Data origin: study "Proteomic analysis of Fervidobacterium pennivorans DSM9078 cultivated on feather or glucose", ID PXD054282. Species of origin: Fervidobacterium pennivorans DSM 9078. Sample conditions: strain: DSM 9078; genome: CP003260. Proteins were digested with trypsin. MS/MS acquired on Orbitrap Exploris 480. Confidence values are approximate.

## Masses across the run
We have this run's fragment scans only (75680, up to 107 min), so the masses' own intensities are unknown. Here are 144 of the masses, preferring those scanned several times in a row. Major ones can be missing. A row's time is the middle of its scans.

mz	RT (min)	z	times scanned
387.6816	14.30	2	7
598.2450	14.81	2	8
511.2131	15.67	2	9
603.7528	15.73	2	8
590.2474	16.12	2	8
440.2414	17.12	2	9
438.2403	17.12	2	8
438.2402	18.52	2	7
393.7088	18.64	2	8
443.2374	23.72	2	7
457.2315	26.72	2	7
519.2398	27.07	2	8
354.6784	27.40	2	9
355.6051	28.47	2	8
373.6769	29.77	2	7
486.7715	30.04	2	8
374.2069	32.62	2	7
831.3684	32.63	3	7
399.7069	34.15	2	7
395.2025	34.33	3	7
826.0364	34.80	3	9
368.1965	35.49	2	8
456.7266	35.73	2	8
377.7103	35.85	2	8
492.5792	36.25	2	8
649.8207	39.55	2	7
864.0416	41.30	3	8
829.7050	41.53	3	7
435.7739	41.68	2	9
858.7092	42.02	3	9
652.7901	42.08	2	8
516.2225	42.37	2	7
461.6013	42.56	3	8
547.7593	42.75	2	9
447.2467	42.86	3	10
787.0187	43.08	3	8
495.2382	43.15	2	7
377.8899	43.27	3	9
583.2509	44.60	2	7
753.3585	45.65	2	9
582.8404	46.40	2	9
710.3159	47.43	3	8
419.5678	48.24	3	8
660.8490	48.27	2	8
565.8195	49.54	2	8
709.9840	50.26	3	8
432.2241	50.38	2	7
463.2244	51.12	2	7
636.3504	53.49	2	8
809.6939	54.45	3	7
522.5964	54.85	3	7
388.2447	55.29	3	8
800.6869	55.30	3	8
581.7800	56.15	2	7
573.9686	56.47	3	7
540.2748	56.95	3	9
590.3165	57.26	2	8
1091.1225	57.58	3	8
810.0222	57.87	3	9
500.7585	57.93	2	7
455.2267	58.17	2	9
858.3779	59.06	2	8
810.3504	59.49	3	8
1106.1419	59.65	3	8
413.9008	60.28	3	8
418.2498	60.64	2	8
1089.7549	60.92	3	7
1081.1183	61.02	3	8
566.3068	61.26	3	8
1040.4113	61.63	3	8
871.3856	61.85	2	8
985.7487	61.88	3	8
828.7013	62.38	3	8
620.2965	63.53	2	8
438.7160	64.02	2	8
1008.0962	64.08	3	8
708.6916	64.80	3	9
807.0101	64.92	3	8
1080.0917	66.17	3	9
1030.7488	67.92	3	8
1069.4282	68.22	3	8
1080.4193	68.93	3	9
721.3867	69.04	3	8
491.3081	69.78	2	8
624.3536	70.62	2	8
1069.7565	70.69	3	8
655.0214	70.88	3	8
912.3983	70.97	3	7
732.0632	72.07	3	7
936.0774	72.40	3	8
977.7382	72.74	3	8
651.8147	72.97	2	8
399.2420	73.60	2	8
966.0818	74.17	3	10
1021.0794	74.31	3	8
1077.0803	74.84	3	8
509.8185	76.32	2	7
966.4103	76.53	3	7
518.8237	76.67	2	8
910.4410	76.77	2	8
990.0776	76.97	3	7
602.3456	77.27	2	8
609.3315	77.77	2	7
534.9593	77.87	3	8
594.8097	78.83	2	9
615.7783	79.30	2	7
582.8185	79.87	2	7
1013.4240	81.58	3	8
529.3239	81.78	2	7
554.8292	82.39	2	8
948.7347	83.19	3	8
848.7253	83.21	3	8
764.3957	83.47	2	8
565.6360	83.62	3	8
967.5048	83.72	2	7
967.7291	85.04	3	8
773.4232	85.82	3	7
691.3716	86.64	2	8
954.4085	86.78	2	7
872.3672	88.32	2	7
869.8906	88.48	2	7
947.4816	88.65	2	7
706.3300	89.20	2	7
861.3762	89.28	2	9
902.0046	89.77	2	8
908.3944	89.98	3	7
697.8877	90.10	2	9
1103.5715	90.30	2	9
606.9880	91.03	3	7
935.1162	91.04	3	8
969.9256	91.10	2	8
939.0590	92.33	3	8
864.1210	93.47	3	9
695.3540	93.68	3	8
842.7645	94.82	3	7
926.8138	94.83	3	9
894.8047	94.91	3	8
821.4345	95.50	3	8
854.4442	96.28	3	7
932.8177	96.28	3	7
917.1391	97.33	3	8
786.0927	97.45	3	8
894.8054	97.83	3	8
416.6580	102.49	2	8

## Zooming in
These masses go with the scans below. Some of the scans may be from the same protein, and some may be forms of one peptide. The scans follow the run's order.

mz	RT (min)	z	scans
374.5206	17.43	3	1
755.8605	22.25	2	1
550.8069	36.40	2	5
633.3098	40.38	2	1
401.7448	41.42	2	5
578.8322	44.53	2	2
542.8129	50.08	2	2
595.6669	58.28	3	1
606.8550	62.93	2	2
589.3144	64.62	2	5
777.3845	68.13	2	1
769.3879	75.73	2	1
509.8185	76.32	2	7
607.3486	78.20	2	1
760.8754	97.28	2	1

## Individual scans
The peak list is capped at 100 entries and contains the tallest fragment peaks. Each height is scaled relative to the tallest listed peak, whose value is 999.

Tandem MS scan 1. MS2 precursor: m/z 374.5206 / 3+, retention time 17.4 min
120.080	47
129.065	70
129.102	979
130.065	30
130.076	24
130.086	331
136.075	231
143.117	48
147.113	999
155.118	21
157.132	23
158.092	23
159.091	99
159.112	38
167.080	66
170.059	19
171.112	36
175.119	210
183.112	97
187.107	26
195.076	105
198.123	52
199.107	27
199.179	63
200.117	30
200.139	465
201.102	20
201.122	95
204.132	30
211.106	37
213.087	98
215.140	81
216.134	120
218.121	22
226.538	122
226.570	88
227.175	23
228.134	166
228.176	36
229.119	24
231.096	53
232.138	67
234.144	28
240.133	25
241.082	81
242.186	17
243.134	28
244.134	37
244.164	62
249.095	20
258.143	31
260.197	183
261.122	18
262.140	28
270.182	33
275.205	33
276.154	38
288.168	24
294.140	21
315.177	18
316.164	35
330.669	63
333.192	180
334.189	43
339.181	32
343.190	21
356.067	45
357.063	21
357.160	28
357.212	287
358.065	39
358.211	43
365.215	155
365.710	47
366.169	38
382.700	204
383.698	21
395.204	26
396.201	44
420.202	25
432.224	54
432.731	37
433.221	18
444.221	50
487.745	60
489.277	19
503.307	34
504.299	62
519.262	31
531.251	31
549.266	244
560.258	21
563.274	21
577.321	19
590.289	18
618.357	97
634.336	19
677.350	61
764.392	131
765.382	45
Fragment annotation:
m/z 147.11: y1
m/z 333.19: y2
m/z 549.27: y4
m/z 339.18: y5^2
m/z 764.39: y6
m/z 382.70: y6^2
m/z 129.10: y1-H2O
m/z 130.09: y1-NH3
m/z 316.16: y2-NH3
m/z 444.22: y3-H2O
m/z 531.25: y4-H2O
m/z 487.75: y8-H2O^2
m/z 241.08: b2-H2O
m/z 231.10: a2
m/z 159.09: W immonium
Candidate peptides:
1. EEVSKSEWK (99%)
From: Type II secretory pathway, component PulD (Ferpe_1676, H9UDZ1)

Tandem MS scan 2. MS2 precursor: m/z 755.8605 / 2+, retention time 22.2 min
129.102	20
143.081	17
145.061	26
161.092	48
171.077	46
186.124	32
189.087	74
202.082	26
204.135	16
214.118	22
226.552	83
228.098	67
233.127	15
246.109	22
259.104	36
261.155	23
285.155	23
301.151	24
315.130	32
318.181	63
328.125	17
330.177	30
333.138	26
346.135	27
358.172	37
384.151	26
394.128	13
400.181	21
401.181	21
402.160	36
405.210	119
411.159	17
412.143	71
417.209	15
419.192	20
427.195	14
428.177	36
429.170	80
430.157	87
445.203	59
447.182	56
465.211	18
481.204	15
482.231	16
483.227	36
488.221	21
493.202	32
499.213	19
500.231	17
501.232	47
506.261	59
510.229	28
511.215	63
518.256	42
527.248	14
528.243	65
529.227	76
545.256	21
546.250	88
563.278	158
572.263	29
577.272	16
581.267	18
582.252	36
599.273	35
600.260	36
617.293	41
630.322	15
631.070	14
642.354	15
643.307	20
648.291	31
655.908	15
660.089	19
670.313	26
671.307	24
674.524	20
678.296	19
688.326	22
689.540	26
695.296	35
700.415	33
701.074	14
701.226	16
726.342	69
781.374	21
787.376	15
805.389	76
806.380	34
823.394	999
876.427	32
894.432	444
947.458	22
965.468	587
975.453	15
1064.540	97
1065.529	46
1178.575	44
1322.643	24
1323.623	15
Fragment annotation:
m/z 204.14: y2
m/z 261.16: y3
m/z 318.18: y4
m/z 405.21: y5
m/z 506.26: y6
m/z 563.28: y7
m/z 726.34: y8
m/z 823.39: y9
m/z 894.43: y10
m/z 965.47: y11
m/z 1064.54: y12
m/z 1178.58: y13
m/z 1322.64: y15
m/z 189.09: b2
m/z 246.11: b3
m/z 333.14: b4
m/z 447.18: b5
m/z 546.25: b6
m/z 617.29: b7
m/z 688.33: b8
m/z 129.10: y1-H2O
m/z 186.12: y2-H2O
m/z 301.15: y4-NH3
m/z 805.39: y9-H2O
m/z 806.38: y9-NH3
m/z 876.43: y10-H2O
m/z 947.46: y11-H2O
m/z 171.08: b2-H2O
m/z 228.10: b3-H2O
m/z 315.13: b4-H2O
m/z 429.17: b5-H2O
m/z 430.16: b5-NH3
m/z 528.24: b6-H2O
m/z 529.23: b6-NH3
m/z 599.27: b7-H2O
m/z 600.26: b7-NH3
m/z 670.31: b8-H2O
m/z 671.31: b8-NH3
m/z 161.09: a2
m/z 419.19: a5
m/z 518.26: a6
m/z 143.08: AA internal
m/z 145.06: SG internal
m/z 202.08: SN internal
m/z 214.12: NV internal
m/z 259.10: GSN internal
m/z 285.16: NVA internal
m/z 346.14: SGSN internal
m/z 358.17: GSNV internal
Candidate peptides:
1. TSGSNVAAPYGTSGGGK (99%)
From: Type II secretory pathway, component PulD (Ferpe_1676, H9UDZ1)

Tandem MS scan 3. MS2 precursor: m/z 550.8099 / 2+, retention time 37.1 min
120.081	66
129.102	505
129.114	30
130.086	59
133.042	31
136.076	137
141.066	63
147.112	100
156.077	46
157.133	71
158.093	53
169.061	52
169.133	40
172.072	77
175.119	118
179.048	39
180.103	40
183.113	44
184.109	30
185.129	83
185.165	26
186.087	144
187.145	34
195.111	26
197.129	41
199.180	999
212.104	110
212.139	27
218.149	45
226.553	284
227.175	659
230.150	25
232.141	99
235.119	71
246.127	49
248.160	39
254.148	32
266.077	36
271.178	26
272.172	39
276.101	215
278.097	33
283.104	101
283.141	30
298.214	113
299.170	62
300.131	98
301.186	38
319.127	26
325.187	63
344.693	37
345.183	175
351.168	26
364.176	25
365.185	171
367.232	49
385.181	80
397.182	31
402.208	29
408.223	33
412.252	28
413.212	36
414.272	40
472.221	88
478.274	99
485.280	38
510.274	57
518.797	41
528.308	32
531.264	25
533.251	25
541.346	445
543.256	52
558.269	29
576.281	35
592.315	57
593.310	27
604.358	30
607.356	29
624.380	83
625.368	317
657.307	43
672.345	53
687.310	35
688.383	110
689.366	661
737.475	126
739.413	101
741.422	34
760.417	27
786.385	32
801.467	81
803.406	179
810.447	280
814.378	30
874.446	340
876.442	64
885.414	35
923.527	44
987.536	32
Fragment annotation:
m/z 147.11: y1
m/z 218.15: y2
m/z 365.19: y3
m/z 478.27: y4
m/z 592.32: y5
m/z 689.37: y6
m/z 345.18: y6^2
m/z 803.41: y7
m/z 402.21: y7^2
m/z 874.45: y8
m/z 987.54: y9
m/z 227.18: b2
m/z 298.21: b3
m/z 412.25: b4
m/z 129.10: y1-H2O
m/z 130.09: y1-NH3
m/z 301.19: y3-CH4SO
m/z 414.27: y4-CH4SO
m/z 625.37: y6-CH4SO
m/z 672.35: y6-NH3
m/z 739.41: y7-CH4SO
m/z 786.39: y7-NH3
m/z 810.45: y8-CH4SO
m/z 923.53: y9-CH4SO
m/z 199.18: a2
m/z 283.14: ANP internal
m/z 299.17: LAN internal
m/z 325.19: PNI internal
m/z 397.18: ANPN internal
m/z 472.22: PNIM(ox) internal
m/z 543.26: PNIM(ox)A internal
Candidate peptides:
1. LLANPNIM(ox)AK (99%)
From: Type II secretory pathway, component PulD (Ferpe_1676, H9UDZ1)
Probably co-isolated: NGQLM(ox)PVIGR (2+, m/z 550.80): b2 172.07, y1 175.12, y2 232.14, b3 300.13, b4 413.21, y5 541.35, b6 657.31, y6 688.38, y7 801.47

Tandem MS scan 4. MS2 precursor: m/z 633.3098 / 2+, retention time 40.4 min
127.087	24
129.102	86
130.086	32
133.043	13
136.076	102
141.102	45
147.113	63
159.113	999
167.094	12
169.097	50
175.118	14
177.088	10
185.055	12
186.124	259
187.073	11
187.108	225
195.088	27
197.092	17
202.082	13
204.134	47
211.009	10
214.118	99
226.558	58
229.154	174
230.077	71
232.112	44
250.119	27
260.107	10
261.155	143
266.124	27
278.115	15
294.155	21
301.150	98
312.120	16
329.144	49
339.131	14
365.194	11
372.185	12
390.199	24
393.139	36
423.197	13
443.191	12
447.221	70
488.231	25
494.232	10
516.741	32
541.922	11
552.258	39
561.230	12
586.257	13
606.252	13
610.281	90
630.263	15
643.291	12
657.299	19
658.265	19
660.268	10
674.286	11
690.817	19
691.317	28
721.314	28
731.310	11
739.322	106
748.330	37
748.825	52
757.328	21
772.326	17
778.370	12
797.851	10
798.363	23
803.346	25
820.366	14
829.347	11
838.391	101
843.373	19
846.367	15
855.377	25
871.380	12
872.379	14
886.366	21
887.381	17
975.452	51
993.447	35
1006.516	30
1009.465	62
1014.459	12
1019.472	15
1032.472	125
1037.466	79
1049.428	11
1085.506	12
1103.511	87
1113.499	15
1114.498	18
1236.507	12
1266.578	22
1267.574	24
Fragment annotation:
m/z 147.11: y1
m/z 204.13: y2
m/z 261.16: y3
m/z 202.08: b2
m/z 301.15: b3
m/z 372.19: b4
m/z 129.10: y1-H2O
m/z 130.09: y1-NH3
m/z 186.12: y2-H2O
m/z 187.11: y2-NH3
m/z 185.06: b2-NH3
m/z 136.08: Y immonium
Candidate peptides:
1. SNVAAPYGTSGGGK (45%)
2. anything else (55%)
From: Type II secretory pathway, component PulD (Ferpe_1676, H9UDZ1), if the peptide is right

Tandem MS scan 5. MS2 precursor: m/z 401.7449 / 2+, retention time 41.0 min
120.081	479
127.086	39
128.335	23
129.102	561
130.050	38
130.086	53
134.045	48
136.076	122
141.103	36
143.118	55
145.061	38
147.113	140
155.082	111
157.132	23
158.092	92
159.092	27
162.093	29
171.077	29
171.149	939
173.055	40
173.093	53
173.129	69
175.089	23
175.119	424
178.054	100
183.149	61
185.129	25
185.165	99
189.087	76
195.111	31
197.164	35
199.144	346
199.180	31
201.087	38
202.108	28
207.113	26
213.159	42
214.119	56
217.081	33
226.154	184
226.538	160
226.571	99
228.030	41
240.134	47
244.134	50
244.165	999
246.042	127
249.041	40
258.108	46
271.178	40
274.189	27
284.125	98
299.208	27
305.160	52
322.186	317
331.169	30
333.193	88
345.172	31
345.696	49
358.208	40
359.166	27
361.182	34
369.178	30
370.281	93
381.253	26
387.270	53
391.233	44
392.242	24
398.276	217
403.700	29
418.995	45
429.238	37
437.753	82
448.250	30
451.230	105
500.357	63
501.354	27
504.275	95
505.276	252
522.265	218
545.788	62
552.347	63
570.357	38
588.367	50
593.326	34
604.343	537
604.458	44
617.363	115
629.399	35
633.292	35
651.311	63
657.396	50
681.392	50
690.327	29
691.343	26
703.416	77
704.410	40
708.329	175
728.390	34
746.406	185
Fragment annotation:
m/z 147.11: y1
m/z 244.17: y2
m/z 391.23: y3
m/z 448.25: y4
m/z 505.28: y5
m/z 604.34: y6
m/z 703.42: y7
m/z 199.14: b2
m/z 129.10: y1-H2O
m/z 130.09: y1-NH3
m/z 226.15: y2-H2O
m/z 171.15: a2
m/z 214.12: VGG internal
m/z 120.08: F immonium
Candidate peptides:
1. VVVGGFPK (99%)
From: Type II secretory pathway, component PulD (Ferpe_1676, H9UDZ1)

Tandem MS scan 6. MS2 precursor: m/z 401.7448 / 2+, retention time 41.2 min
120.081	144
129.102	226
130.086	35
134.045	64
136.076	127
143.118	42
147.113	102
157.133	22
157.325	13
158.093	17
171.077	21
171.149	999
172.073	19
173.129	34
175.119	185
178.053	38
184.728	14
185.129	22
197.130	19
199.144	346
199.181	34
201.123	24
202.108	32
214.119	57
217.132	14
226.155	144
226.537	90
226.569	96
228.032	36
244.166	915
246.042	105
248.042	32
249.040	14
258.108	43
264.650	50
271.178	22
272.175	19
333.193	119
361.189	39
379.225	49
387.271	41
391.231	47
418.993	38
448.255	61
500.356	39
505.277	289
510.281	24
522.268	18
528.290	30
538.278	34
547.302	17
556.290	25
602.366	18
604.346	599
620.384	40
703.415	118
Same precursor as scan 5 and at about the same time. Shared peaks include scan 5's b2, y1, y2, y3, y4, y5, y6 and y7.
Fragment annotation:
m/z 147.11: y1
m/z 244.17: y2
m/z 391.23: y3
m/z 448.26: y4
m/z 505.28: y5
m/z 604.35: y6
m/z 703.42: y7
m/z 199.14: b2
m/z 129.10: y1-H2O
m/z 130.09: y1-NH3
m/z 226.16: y2-H2O
m/z 171.15: a2
m/z 214.12: VGG internal
m/z 361.19: VGGF internal
m/z 120.08: F immonium
Candidate peptides:
1. VVVGGFPK (99%)
From: Type II secretory pathway, component PulD (Ferpe_1676, H9UDZ1)

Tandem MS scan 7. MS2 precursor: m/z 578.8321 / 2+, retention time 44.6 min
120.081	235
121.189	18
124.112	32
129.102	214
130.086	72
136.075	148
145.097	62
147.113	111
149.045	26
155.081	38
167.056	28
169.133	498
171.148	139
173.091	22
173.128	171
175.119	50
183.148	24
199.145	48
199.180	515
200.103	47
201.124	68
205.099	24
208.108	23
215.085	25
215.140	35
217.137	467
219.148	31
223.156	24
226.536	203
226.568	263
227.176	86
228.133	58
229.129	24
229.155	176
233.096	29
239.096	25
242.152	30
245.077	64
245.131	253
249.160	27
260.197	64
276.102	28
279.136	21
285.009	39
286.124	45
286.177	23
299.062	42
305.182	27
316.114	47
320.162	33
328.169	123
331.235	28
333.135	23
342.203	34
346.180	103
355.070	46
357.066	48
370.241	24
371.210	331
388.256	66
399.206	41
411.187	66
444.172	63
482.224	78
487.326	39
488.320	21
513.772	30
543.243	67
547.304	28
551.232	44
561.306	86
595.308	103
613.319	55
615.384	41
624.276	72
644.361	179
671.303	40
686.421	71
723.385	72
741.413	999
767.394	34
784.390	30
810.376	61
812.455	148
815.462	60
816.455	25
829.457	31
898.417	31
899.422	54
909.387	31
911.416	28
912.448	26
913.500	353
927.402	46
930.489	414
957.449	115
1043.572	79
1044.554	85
Fragment annotation:
m/z 147.11: y1
m/z 260.20: y2
m/z 388.26: y3
m/z 487.33: y4
m/z 615.38: y5
m/z 686.42: y6
m/z 815.46: y7
m/z 930.49: y8
m/z 1043.57: y9
m/z 227.18: b2
m/z 342.20: b3
m/z 129.10: y1-H2O
m/z 130.09: y1-NH3
m/z 199.18: a2
Candidate peptides:
1. IIDEAQVQIK (99%)
From: Type II secretory pathway, component PulD (Ferpe_1676, H9UDZ1)
Probably co-isolated: LMTAPPSEALK (2+, m/z 579.32): b2 245.13, y3 331.24, b3 346.18, y6 644.36, y7 741.41, y8 812.46, y9 913.50

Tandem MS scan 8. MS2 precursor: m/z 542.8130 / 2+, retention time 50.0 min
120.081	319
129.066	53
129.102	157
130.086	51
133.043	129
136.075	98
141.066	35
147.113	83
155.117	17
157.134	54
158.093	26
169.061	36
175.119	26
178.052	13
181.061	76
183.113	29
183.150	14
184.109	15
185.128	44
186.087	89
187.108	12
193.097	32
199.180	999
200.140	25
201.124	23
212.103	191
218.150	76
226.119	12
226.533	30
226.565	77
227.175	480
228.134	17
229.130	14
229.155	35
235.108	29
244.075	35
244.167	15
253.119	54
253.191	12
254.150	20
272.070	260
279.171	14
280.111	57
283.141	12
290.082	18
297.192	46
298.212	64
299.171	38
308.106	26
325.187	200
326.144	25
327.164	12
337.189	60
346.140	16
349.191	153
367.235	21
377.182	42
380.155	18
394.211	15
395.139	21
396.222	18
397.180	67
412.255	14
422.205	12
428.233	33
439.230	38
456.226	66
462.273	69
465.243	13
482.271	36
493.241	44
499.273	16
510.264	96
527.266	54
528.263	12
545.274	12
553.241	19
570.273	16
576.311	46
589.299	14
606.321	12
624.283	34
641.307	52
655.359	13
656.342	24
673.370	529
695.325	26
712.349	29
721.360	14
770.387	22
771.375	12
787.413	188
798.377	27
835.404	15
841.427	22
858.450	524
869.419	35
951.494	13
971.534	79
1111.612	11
Compared with scan 3, this peptide measures about 15.99 Da lighter. The peaks in common include that scan's b2, b3, b4, y1 and y2. Moved by the same mass, divided by the ion's charge: scan 3's y3 to 349.19, y4 to 462.27, y5 to 576.31, y6 to 673.37, y6^2 to 337.19.
Fragment annotation:
m/z 147.11: y1
m/z 218.15: y2
m/z 349.19: y3
m/z 462.27: y4
m/z 576.31: y5
m/z 673.37: y6
m/z 337.19: y6^2
m/z 787.41: y7
m/z 394.21: y7^2
m/z 858.45: y8
m/z 971.53: y9
m/z 227.18: b2
m/z 298.21: b3
m/z 412.26: b4
m/z 129.10: y1-H2O
m/z 130.09: y1-NH3
m/z 200.14: y2-H2O
m/z 201.12: y2-NH3
m/z 656.34: y6-NH3
m/z 770.39: y7-NH3
m/z 841.43: y8-NH3
m/z 606.32: b6-NH3
m/z 199.18: a2
m/z 157.13: LA-CO internal
m/z 158.09: AN-CO internal
m/z 184.11: NP-CO internal
m/z 185.13: LA internal
m/z 186.09: AN internal
m/z 212.10: NP internal
m/z 228.13: NI internal
m/z 283.14: ANP internal
m/z 299.17: LAN internal
m/z 325.19: PNI internal
m/z 326.14: NPN internal
m/z 396.22: LANP internal
m/z 397.18: ANPN internal
m/z 439.23: NPNI internal
m/z 456.23: PNIM internal
m/z 527.27: PNIMA internal
Candidate peptides:
1. LLANPNIMAK (99%)
From: Type II secretory pathway, component PulD (Ferpe_1676, H9UDZ1)

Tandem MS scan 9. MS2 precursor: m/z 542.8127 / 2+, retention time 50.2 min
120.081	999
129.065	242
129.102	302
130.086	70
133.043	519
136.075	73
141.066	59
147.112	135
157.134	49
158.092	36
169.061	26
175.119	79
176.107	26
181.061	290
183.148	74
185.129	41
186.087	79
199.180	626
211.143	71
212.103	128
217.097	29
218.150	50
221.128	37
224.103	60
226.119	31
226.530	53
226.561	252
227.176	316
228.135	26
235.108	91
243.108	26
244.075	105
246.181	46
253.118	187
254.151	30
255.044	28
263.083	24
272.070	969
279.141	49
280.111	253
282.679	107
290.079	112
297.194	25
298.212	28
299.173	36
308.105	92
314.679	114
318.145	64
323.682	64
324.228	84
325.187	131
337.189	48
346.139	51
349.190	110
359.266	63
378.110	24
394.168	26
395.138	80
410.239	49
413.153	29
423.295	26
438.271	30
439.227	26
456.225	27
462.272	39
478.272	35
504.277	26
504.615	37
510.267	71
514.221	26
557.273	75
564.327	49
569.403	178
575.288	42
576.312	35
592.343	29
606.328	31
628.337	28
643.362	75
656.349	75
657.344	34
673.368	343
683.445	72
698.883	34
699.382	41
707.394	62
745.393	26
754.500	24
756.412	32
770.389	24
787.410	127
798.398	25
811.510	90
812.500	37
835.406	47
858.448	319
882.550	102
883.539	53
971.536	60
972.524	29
Same precursor as scan 8 and at about the same time. Recurring here: scan 8's y3, y4, y5, y6, y6^2, y7, y8 and y9.
Fragment annotation:
m/z 147.11: y1
m/z 218.15: y2
m/z 349.19: y3
m/z 462.27: y4
m/z 576.31: y5
m/z 673.37: y6
m/z 337.19: y6^2
m/z 787.41: y7
m/z 858.45: y8
m/z 971.54: y9
m/z 227.18: b2
m/z 298.21: b3
m/z 129.10: y1-H2O
m/z 130.09: y1-NH3
m/z 656.35: y6-NH3
m/z 770.39: y7-NH3
m/z 606.33: b6-NH3
m/z 199.18: a2
m/z 299.17: LAN internal
m/z 325.19: PNI internal
m/z 439.23: NPNI internal
m/z 456.23: PNIM internal
Candidate peptides:
1. LLANPNIMAK (99%)
From: Type II secretory pathway, component PulD (Ferpe_1676, H9UDZ1)
Probably co-isolated: EGLKM(ox)VAAGANPILVK (3+, m/z 542.98): y2 246.18, y3 359.27, y5 569.40, b5 575.29, y6 683.45, b7 745.39

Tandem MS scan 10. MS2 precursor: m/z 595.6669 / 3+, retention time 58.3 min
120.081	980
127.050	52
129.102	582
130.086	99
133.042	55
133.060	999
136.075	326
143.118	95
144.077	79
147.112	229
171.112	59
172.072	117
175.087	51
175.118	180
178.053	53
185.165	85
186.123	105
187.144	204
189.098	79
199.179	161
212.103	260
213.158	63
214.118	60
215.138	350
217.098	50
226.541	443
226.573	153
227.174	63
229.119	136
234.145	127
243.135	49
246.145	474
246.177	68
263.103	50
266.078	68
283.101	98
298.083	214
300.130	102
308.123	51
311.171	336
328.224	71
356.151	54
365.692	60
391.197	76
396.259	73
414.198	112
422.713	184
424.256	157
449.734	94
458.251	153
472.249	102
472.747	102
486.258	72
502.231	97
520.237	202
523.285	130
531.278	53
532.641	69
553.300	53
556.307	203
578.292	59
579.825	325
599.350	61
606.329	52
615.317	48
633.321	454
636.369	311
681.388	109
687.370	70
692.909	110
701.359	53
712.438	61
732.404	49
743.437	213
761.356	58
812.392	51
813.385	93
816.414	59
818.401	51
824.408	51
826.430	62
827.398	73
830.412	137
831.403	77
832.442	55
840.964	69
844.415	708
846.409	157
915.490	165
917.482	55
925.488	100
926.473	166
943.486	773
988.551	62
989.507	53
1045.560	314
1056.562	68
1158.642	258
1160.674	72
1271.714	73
Fragment annotation:
m/z 147.11: y1
m/z 234.15: y2
m/z 988.55: y9
m/z 1045.56: y10
m/z 523.29: y10^2
m/z 1158.64: y11
m/z 579.83: y11^2
m/z 1271.71: y12
m/z 636.37: y12^2
m/z 692.91: y13^2
m/z 743.44: y14^2
m/z 172.07: b2
m/z 300.13: b3
m/z 129.10: y1-H2O
m/z 130.09: y1-NH3
m/z 365.69: y6-NH3^2
m/z 486.26: y9-NH3^2
m/z 283.10: b3-NH3
m/z 144.08: a2
Candidate peptides:
1. NGQTLIIGGLAREEVSK (99%)
From: Type II secretory pathway, component PulD (Ferpe_1676, H9UDZ1)

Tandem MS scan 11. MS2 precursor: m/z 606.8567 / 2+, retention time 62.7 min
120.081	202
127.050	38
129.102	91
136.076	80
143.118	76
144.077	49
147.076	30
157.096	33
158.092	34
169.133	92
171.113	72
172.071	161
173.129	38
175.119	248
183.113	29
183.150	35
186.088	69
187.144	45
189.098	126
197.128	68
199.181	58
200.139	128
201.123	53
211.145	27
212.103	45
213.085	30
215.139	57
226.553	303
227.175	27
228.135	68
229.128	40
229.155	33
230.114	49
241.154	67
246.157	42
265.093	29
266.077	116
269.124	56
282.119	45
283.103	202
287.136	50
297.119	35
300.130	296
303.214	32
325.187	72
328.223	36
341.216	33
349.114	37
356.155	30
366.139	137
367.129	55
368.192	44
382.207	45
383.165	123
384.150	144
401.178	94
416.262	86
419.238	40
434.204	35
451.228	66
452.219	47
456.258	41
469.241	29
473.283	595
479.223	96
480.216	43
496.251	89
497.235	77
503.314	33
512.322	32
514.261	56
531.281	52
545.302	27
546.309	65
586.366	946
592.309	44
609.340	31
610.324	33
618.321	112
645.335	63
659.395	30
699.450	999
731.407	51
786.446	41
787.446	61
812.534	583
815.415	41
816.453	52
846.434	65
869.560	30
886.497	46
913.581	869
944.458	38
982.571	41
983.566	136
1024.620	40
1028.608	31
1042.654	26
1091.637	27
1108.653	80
Against scan 10, the neutral mass is about 572.28 Da lighter. The peaks in common include scan 10's b2 and b3. Moved by the same mass: scan 10's y9 to 416.26 (y4 here), y10 to 473.28 (y5 here), y11 to 586.37 (y6 here), y12 to 699.45 (y7 here).
Fragment annotation:
m/z 175.12: y1
m/z 246.16: y2
m/z 416.26: y4
m/z 473.28: y5
m/z 586.37: y6
m/z 699.45: y7
m/z 812.53: y8
m/z 913.58: y9
m/z 172.07: b2
m/z 300.13: b3
m/z 401.18: b4
m/z 514.26: b5
m/z 158.09: y1-NH3
m/z 229.13: y2-NH3
m/z 456.26: y5-NH3
m/z 1024.62: y10-NH3
m/z 512.32: y10-H2O^2
m/z 282.12: b3-H2O
m/z 283.10: b3-NH3
m/z 383.17: b4-H2O
m/z 384.15: b4-NH3
m/z 496.25: b5-H2O
m/z 497.24: b5-NH3
m/z 609.34: b6-H2O
m/z 610.32: b6-NH3
m/z 144.08: a2
m/z 143.12: IG-CO internal
m/z 171.11: IG internal
m/z 186.09: GQ internal
m/z 187.14: TL-CO internal
m/z 197.13: TL-H2O internal
m/z 199.18: LI-CO internal
m/z 212.10: QT-H2O internal
m/z 215.14: TL internal
m/z 227.18: LI internal
m/z 228.14: IGG internal
m/z 230.11: QT internal
m/z 269.12: GQT-H2O internal
m/z 287.14: GQT internal
m/z 328.22: TLI internal
m/z 341.22: IIGG internal
Candidate peptides:
1. NGQTLIIGGLAR (99%)
From: Type II secretory pathway, component PulD (Ferpe_1676, H9UDZ1)

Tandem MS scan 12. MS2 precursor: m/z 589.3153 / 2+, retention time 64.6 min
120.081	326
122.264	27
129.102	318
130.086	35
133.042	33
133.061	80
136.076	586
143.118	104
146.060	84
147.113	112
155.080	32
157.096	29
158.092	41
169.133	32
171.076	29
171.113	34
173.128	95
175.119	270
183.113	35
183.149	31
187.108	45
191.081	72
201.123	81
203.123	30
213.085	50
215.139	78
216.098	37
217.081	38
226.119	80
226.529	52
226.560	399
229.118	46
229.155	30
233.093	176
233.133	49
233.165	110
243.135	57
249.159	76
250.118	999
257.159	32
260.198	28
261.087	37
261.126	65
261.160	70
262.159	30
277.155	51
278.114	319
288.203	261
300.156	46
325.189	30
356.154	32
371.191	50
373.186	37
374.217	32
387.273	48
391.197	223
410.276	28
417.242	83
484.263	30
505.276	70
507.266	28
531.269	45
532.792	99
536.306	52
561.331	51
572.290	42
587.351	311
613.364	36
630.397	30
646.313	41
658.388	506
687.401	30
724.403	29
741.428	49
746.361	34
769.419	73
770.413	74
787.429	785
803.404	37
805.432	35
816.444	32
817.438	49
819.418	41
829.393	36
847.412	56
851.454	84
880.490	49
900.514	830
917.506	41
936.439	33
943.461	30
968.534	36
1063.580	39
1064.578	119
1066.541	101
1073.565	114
Fragment annotation:
m/z 175.12: y1
m/z 288.20: y2
m/z 417.24: y3
m/z 587.35: y5
m/z 658.39: y6
m/z 787.43: y7
m/z 900.51: y8
m/z 1063.58: y9
m/z 278.11: b2
m/z 391.20: b3
m/z 158.09: y1-NH3
m/z 769.42: y7-H2O
m/z 261.09: b2-NH3
m/z 373.19: b3-H2O
m/z 250.12: a2
m/z 143.12: GI-CO internal
m/z 171.11: GI internal
m/z 215.14: LE-CO internal
m/z 243.14: LE internal
m/z 249.16: YL-CO internal
m/z 277.16: YL internal
m/z 300.16: GIE internal
m/z 371.19: LEAG internal
m/z 136.08: Y immonium
Candidate peptides:
1. NYLEAGIELR (99%)
From: Type II secretory pathway, component PulD (Ferpe_1676, H9UDZ1)

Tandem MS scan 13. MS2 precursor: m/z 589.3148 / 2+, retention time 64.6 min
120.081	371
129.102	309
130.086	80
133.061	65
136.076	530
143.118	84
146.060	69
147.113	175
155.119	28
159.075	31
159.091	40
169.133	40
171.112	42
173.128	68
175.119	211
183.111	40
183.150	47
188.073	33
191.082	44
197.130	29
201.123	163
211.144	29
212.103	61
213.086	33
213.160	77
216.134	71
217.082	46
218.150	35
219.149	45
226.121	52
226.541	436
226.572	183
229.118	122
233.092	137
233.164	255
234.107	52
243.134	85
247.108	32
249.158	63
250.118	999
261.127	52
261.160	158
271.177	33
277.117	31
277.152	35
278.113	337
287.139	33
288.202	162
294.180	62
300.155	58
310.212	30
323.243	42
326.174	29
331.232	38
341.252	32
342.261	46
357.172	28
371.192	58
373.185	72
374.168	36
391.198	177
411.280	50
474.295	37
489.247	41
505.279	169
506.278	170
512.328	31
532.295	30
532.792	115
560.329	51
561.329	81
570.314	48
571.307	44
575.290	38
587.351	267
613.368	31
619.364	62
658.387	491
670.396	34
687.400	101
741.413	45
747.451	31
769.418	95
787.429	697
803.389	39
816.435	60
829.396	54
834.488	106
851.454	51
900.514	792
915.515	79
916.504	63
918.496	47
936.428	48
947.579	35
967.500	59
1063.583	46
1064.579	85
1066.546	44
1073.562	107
The same precursor as scan 12 and at about the same time. Recurring here: scan 12's b3, y1, y2, y5, y6, y7, y8 and y9.
Fragment annotation:
m/z 175.12: y1
m/z 288.20: y2
m/z 587.35: y5
m/z 294.18: y5^2
m/z 658.39: y6
m/z 787.43: y7
m/z 900.51: y8
m/z 1063.58: y9
m/z 532.30: y9^2
m/z 278.11: b2
m/z 391.20: b3
m/z 271.18: y2-NH3
m/z 769.42: y7-H2O
m/z 373.19: b3-H2O
m/z 374.17: b3-NH3
m/z 250.12: a2
m/z 143.12: GI-CO internal
m/z 171.11: GI internal
m/z 243.13: LE internal
m/z 249.16: YL-CO internal
m/z 277.15: YL internal
m/z 300.16: GIE internal
m/z 371.19: LEAG internal
m/z 136.08: Y immonium
Candidate peptides:
1. NYLEAGIELR (99%)
From: Type II secretory pathway, component PulD (Ferpe_1676, H9UDZ1)

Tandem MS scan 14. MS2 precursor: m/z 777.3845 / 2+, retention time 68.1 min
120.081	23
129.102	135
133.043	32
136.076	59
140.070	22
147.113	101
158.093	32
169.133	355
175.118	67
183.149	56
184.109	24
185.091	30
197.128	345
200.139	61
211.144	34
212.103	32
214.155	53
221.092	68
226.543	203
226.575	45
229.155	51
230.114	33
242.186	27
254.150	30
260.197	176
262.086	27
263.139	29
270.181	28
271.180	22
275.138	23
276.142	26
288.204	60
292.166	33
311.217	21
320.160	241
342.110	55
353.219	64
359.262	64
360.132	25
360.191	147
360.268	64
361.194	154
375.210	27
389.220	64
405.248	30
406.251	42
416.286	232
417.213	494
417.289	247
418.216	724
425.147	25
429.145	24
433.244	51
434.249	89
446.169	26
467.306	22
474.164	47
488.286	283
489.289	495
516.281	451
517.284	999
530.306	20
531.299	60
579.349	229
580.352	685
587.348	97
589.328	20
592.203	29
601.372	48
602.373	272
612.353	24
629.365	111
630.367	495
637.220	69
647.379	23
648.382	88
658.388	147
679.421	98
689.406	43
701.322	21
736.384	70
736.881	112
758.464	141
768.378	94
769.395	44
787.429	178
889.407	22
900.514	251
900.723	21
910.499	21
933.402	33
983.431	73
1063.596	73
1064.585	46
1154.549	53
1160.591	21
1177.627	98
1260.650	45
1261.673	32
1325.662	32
Against scan 12, this peptide measures about 376.14 Da heavier. Shared peaks include scan 12's y1, y2, y5, y6, y7, y8 and y9.
Fragment annotation:
m/z 175.12: y1
m/z 288.20: y2
m/z 587.35: y5
m/z 658.39: y6
m/z 787.43: y7
m/z 900.51: y8
m/z 1063.60: y9
m/z 1177.63: y10
m/z 230.11: b2
m/z 158.09: y1-NH3
m/z 271.18: y2-NH3
m/z 1160.59: y10-NH3
m/z 1260.65: y11-CH4SO
m/z 212.10: b2-H2O
m/z 474.16: b4-NH3
m/z 637.22: b5-NH3
m/z 768.38: prec-H2O^2
m/z 136.08: Y immonium
Candidate peptides:
1. QTM(ox)NYLEAGIELR (90%)
From: Type II secretory pathway, component PulD (Ferpe_1676, H9UDZ1)

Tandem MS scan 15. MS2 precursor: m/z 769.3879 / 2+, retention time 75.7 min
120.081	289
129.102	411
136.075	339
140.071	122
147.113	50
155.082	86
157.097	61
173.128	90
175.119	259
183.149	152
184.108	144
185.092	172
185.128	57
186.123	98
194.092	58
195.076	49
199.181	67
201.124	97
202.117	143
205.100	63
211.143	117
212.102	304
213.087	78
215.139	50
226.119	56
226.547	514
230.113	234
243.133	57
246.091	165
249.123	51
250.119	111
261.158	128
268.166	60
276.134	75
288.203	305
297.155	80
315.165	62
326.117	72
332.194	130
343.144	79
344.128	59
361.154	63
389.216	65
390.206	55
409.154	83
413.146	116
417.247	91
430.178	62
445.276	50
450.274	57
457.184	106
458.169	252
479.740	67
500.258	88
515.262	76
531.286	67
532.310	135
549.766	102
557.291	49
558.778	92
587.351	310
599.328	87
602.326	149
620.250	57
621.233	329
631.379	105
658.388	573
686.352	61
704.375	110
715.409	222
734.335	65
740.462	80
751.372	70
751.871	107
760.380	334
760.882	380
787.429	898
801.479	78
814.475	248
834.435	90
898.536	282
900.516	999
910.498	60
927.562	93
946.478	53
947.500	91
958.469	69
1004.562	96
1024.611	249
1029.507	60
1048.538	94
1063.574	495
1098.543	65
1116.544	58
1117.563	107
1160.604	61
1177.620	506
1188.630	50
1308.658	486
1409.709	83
Against scan 14, the neutral mass is about 15.99 Da lighter. Shared peaks include scan 14's y1, y2, y5, y6, y7, y8, y9 and y10.
Fragment annotation:
m/z 175.12: y1
m/z 288.20: y2
m/z 417.25: y3
m/z 587.35: y5
m/z 658.39: y6
m/z 787.43: y7
m/z 900.52: y8
m/z 1063.57: y9
m/z 1177.62: y10
m/z 1308.66: y11
m/z 1409.71: y12
m/z 230.11: b2
m/z 361.15: b3
m/z 1160.60: y10-NH3
m/z 212.10: b2-H2O
m/z 213.09: b2-NH3
m/z 343.14: b3-H2O
m/z 344.13: b3-NH3
m/z 457.18: b4-H2O
m/z 458.17: b4-NH3
m/z 620.25: b5-H2O
m/z 621.23: b5-NH3
m/z 202.12: a2
m/z 760.38: prec-H2O^2
m/z 760.88: prec-NH3^2
m/z 215.14: LE-CO internal
m/z 243.13: LE internal
m/z 246.09: MN internal
m/z 409.15: MNY internal
m/z 136.08: Y immonium
Candidate peptides:
1. QTMNYLEAGIELR (99%)
From: Type II secretory pathway, component PulD (Ferpe_1676, H9UDZ1)
Probably co-isolated: ILKEFNEENYPIVIAEVQR (3+, m/z 768.75): y4 531.29, y5 602.33, b5 631.38, y6 715.41, y7 814.48, y8 927.56, y9 1024.61

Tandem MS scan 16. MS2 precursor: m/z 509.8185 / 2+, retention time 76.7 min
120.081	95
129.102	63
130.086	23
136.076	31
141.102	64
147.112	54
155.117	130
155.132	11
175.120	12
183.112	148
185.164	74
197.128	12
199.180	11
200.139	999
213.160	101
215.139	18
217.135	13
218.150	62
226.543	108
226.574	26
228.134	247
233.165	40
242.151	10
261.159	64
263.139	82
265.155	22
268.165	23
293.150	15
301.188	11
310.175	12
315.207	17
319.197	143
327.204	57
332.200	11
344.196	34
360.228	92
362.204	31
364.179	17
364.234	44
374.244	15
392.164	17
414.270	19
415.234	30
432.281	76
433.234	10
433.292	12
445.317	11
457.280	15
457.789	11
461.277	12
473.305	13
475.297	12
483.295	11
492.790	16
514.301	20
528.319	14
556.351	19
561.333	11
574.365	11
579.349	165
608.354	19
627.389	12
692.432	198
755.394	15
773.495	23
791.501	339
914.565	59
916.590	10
Fragment annotation:
m/z 147.11: y1
m/z 218.15: y2
m/z 319.20: y3
m/z 432.28: y4
m/z 579.35: y5
m/z 692.43: y6
m/z 791.50: y7
m/z 228.13: b2
m/z 327.20: b3
m/z 129.10: y1-H2O
m/z 130.09: y1-NH3
m/z 301.19: y3-H2O
m/z 414.27: y4-H2O
m/z 773.50: y7-H2O
m/z 310.18: b3-NH3
m/z 200.14: a2
m/z 185.16: IV-CO internal
m/z 197.13: LT-H2O internal
m/z 213.16: IV internal
m/z 215.14: LT internal
m/z 233.17: IF-CO internal
m/z 261.16: IF internal
m/z 344.20: FLT-H2O internal
m/z 360.23: VIF internal
m/z 362.20: FLT internal
m/z 374.24: IFL internal
m/z 120.08: F immonium
Candidate peptides:
1. NIVIFLTAK (99%)
From: Type II secretory pathway, component PulD (Ferpe_1676, H9UDZ1)

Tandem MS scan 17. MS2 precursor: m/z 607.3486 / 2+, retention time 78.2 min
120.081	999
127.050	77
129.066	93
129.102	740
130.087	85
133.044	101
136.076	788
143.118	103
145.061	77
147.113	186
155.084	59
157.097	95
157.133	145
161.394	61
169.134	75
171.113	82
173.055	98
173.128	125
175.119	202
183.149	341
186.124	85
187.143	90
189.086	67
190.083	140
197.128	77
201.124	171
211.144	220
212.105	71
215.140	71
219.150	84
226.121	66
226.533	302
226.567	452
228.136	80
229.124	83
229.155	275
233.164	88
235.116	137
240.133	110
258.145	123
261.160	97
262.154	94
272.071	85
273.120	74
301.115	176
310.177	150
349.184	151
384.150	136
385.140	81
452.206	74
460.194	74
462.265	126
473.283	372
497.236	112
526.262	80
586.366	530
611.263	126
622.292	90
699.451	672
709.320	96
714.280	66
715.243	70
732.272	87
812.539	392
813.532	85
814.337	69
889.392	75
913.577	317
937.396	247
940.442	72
Fragment annotation:
m/z 175.12: y1
m/z 473.28: y5
m/z 586.37: y6
m/z 699.45: y7
m/z 812.54: y8
m/z 913.58: y9
m/z 173.06: b2
m/z 301.12: b3
m/z 384.15: b4-H2O
m/z 497.24: b5-H2O
m/z 145.06: a2
m/z 273.12: a3
m/z 228.14: IGG internal
Candidate peptides:
1. DGQTLIIGGLAR (99%)
From: Type II secretory pathway, component PulD (Ferpe_1676, H9UDZ1) (or a close relative)

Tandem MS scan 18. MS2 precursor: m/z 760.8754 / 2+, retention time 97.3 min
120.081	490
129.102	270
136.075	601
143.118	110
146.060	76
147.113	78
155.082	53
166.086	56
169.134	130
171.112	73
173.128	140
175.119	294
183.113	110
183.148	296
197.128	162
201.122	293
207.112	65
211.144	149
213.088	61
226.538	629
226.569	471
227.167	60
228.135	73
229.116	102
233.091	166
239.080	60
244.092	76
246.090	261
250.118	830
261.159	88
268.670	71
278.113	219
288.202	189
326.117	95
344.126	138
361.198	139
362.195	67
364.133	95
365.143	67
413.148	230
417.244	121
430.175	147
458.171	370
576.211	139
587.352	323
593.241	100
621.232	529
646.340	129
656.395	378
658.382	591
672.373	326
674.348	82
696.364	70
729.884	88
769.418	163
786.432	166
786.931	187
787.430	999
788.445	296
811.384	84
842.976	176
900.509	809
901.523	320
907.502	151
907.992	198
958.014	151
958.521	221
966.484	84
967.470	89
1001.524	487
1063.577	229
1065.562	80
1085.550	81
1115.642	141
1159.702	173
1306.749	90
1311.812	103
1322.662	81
Compared with scan 15, the neutral mass is about 17.02 Da lighter. Shared peaks include scan 15's y1, y2, y3, y5, y6, y7, y8 and y9. Shifted by that mass: scan 15's b2 to 213.09, b3 to 344.13.
Fragment annotation:
m/z 175.12: y1
m/z 288.20: y2
m/z 417.24: y3
m/z 587.35: y5
m/z 658.38: y6
m/z 787.43: y7
m/z 900.51: y8
m/z 1063.58: y9
m/z 213.09: b2
m/z 344.13: b3
m/z 458.17: b4
m/z 621.23: b5
m/z 769.42: y7-H2O
m/z 696.36: y12-H2O^2
m/z 326.12: b3-H2O
m/z 430.18: a4
m/z 593.24: a5
m/z 136.08: Y immonium
Candidate peptides:
1. (pyro)-QTMNYLEAGIELR (99%)
From: Type II secretory pathway, component PulD (Ferpe_1676, H9UDZ1)

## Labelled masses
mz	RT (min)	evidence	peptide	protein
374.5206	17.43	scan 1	EEVSKSEWK	Type II secretory pathway, component PulD (H9UDZ1)
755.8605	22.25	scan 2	TSGSNVAAPYGTSGGGK	Type II secretory pathway, component PulD (H9UDZ1)
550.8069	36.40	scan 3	LLANPNIM(ox)AK	Type II secretory pathway, component PulD (H9UDZ1)
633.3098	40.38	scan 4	SNVAAPYGTSGGGK (only a guess)	Type II secretory pathway, component PulD (H9UDZ1), if the peptide is right
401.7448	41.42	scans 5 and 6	VVVGGFPK	Type II secretory pathway, component PulD (H9UDZ1)
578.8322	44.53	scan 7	IIDEAQVQIK	Type II secretory pathway, component PulD (H9UDZ1)
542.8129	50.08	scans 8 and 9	LLANPNIMAK	Type II secretory pathway, component PulD (H9UDZ1)
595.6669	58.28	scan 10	NGQTLIIGGLAREEVSK	Type II secretory pathway, component PulD (H9UDZ1)
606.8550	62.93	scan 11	NGQTLIIGGLAR	Type II secretory pathway, component PulD (H9UDZ1)
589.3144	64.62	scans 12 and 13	NYLEAGIELR	Type II secretory pathway, component PulD (H9UDZ1)
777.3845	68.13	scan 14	QTM(ox)NYLEAGIELR	Type II secretory pathway, component PulD (H9UDZ1)
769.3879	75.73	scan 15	QTMNYLEAGIELR	Type II secretory pathway, component PulD (H9UDZ1)
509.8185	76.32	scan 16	NIVIFLTAK	Type II secretory pathway, component PulD (H9UDZ1)
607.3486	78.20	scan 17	DGQTLIIGGLAR	Type II secretory pathway, component PulD (H9UDZ1) (or a close relative)
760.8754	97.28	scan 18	(pyro)-QTMNYLEAGIELR	Type II secretory pathway, component PulD (H9UDZ1)

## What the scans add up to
- Scans 1, 2, 3, 5, 6, 7, 8, 9, 10, 11, 12, 13, 14, 15, 16, 17 and 18: 11 peptides of Type II secretory pathway, component PulD (Ferpe_1676, H9UDZ1). These scans cover residues 1220-1256, 1279-1291, 1317-1324, 1338-1358 and 1383-1391 of its 1395 residues. 1 of the peptides could also come from a close relative. Scan 4 may belong here too.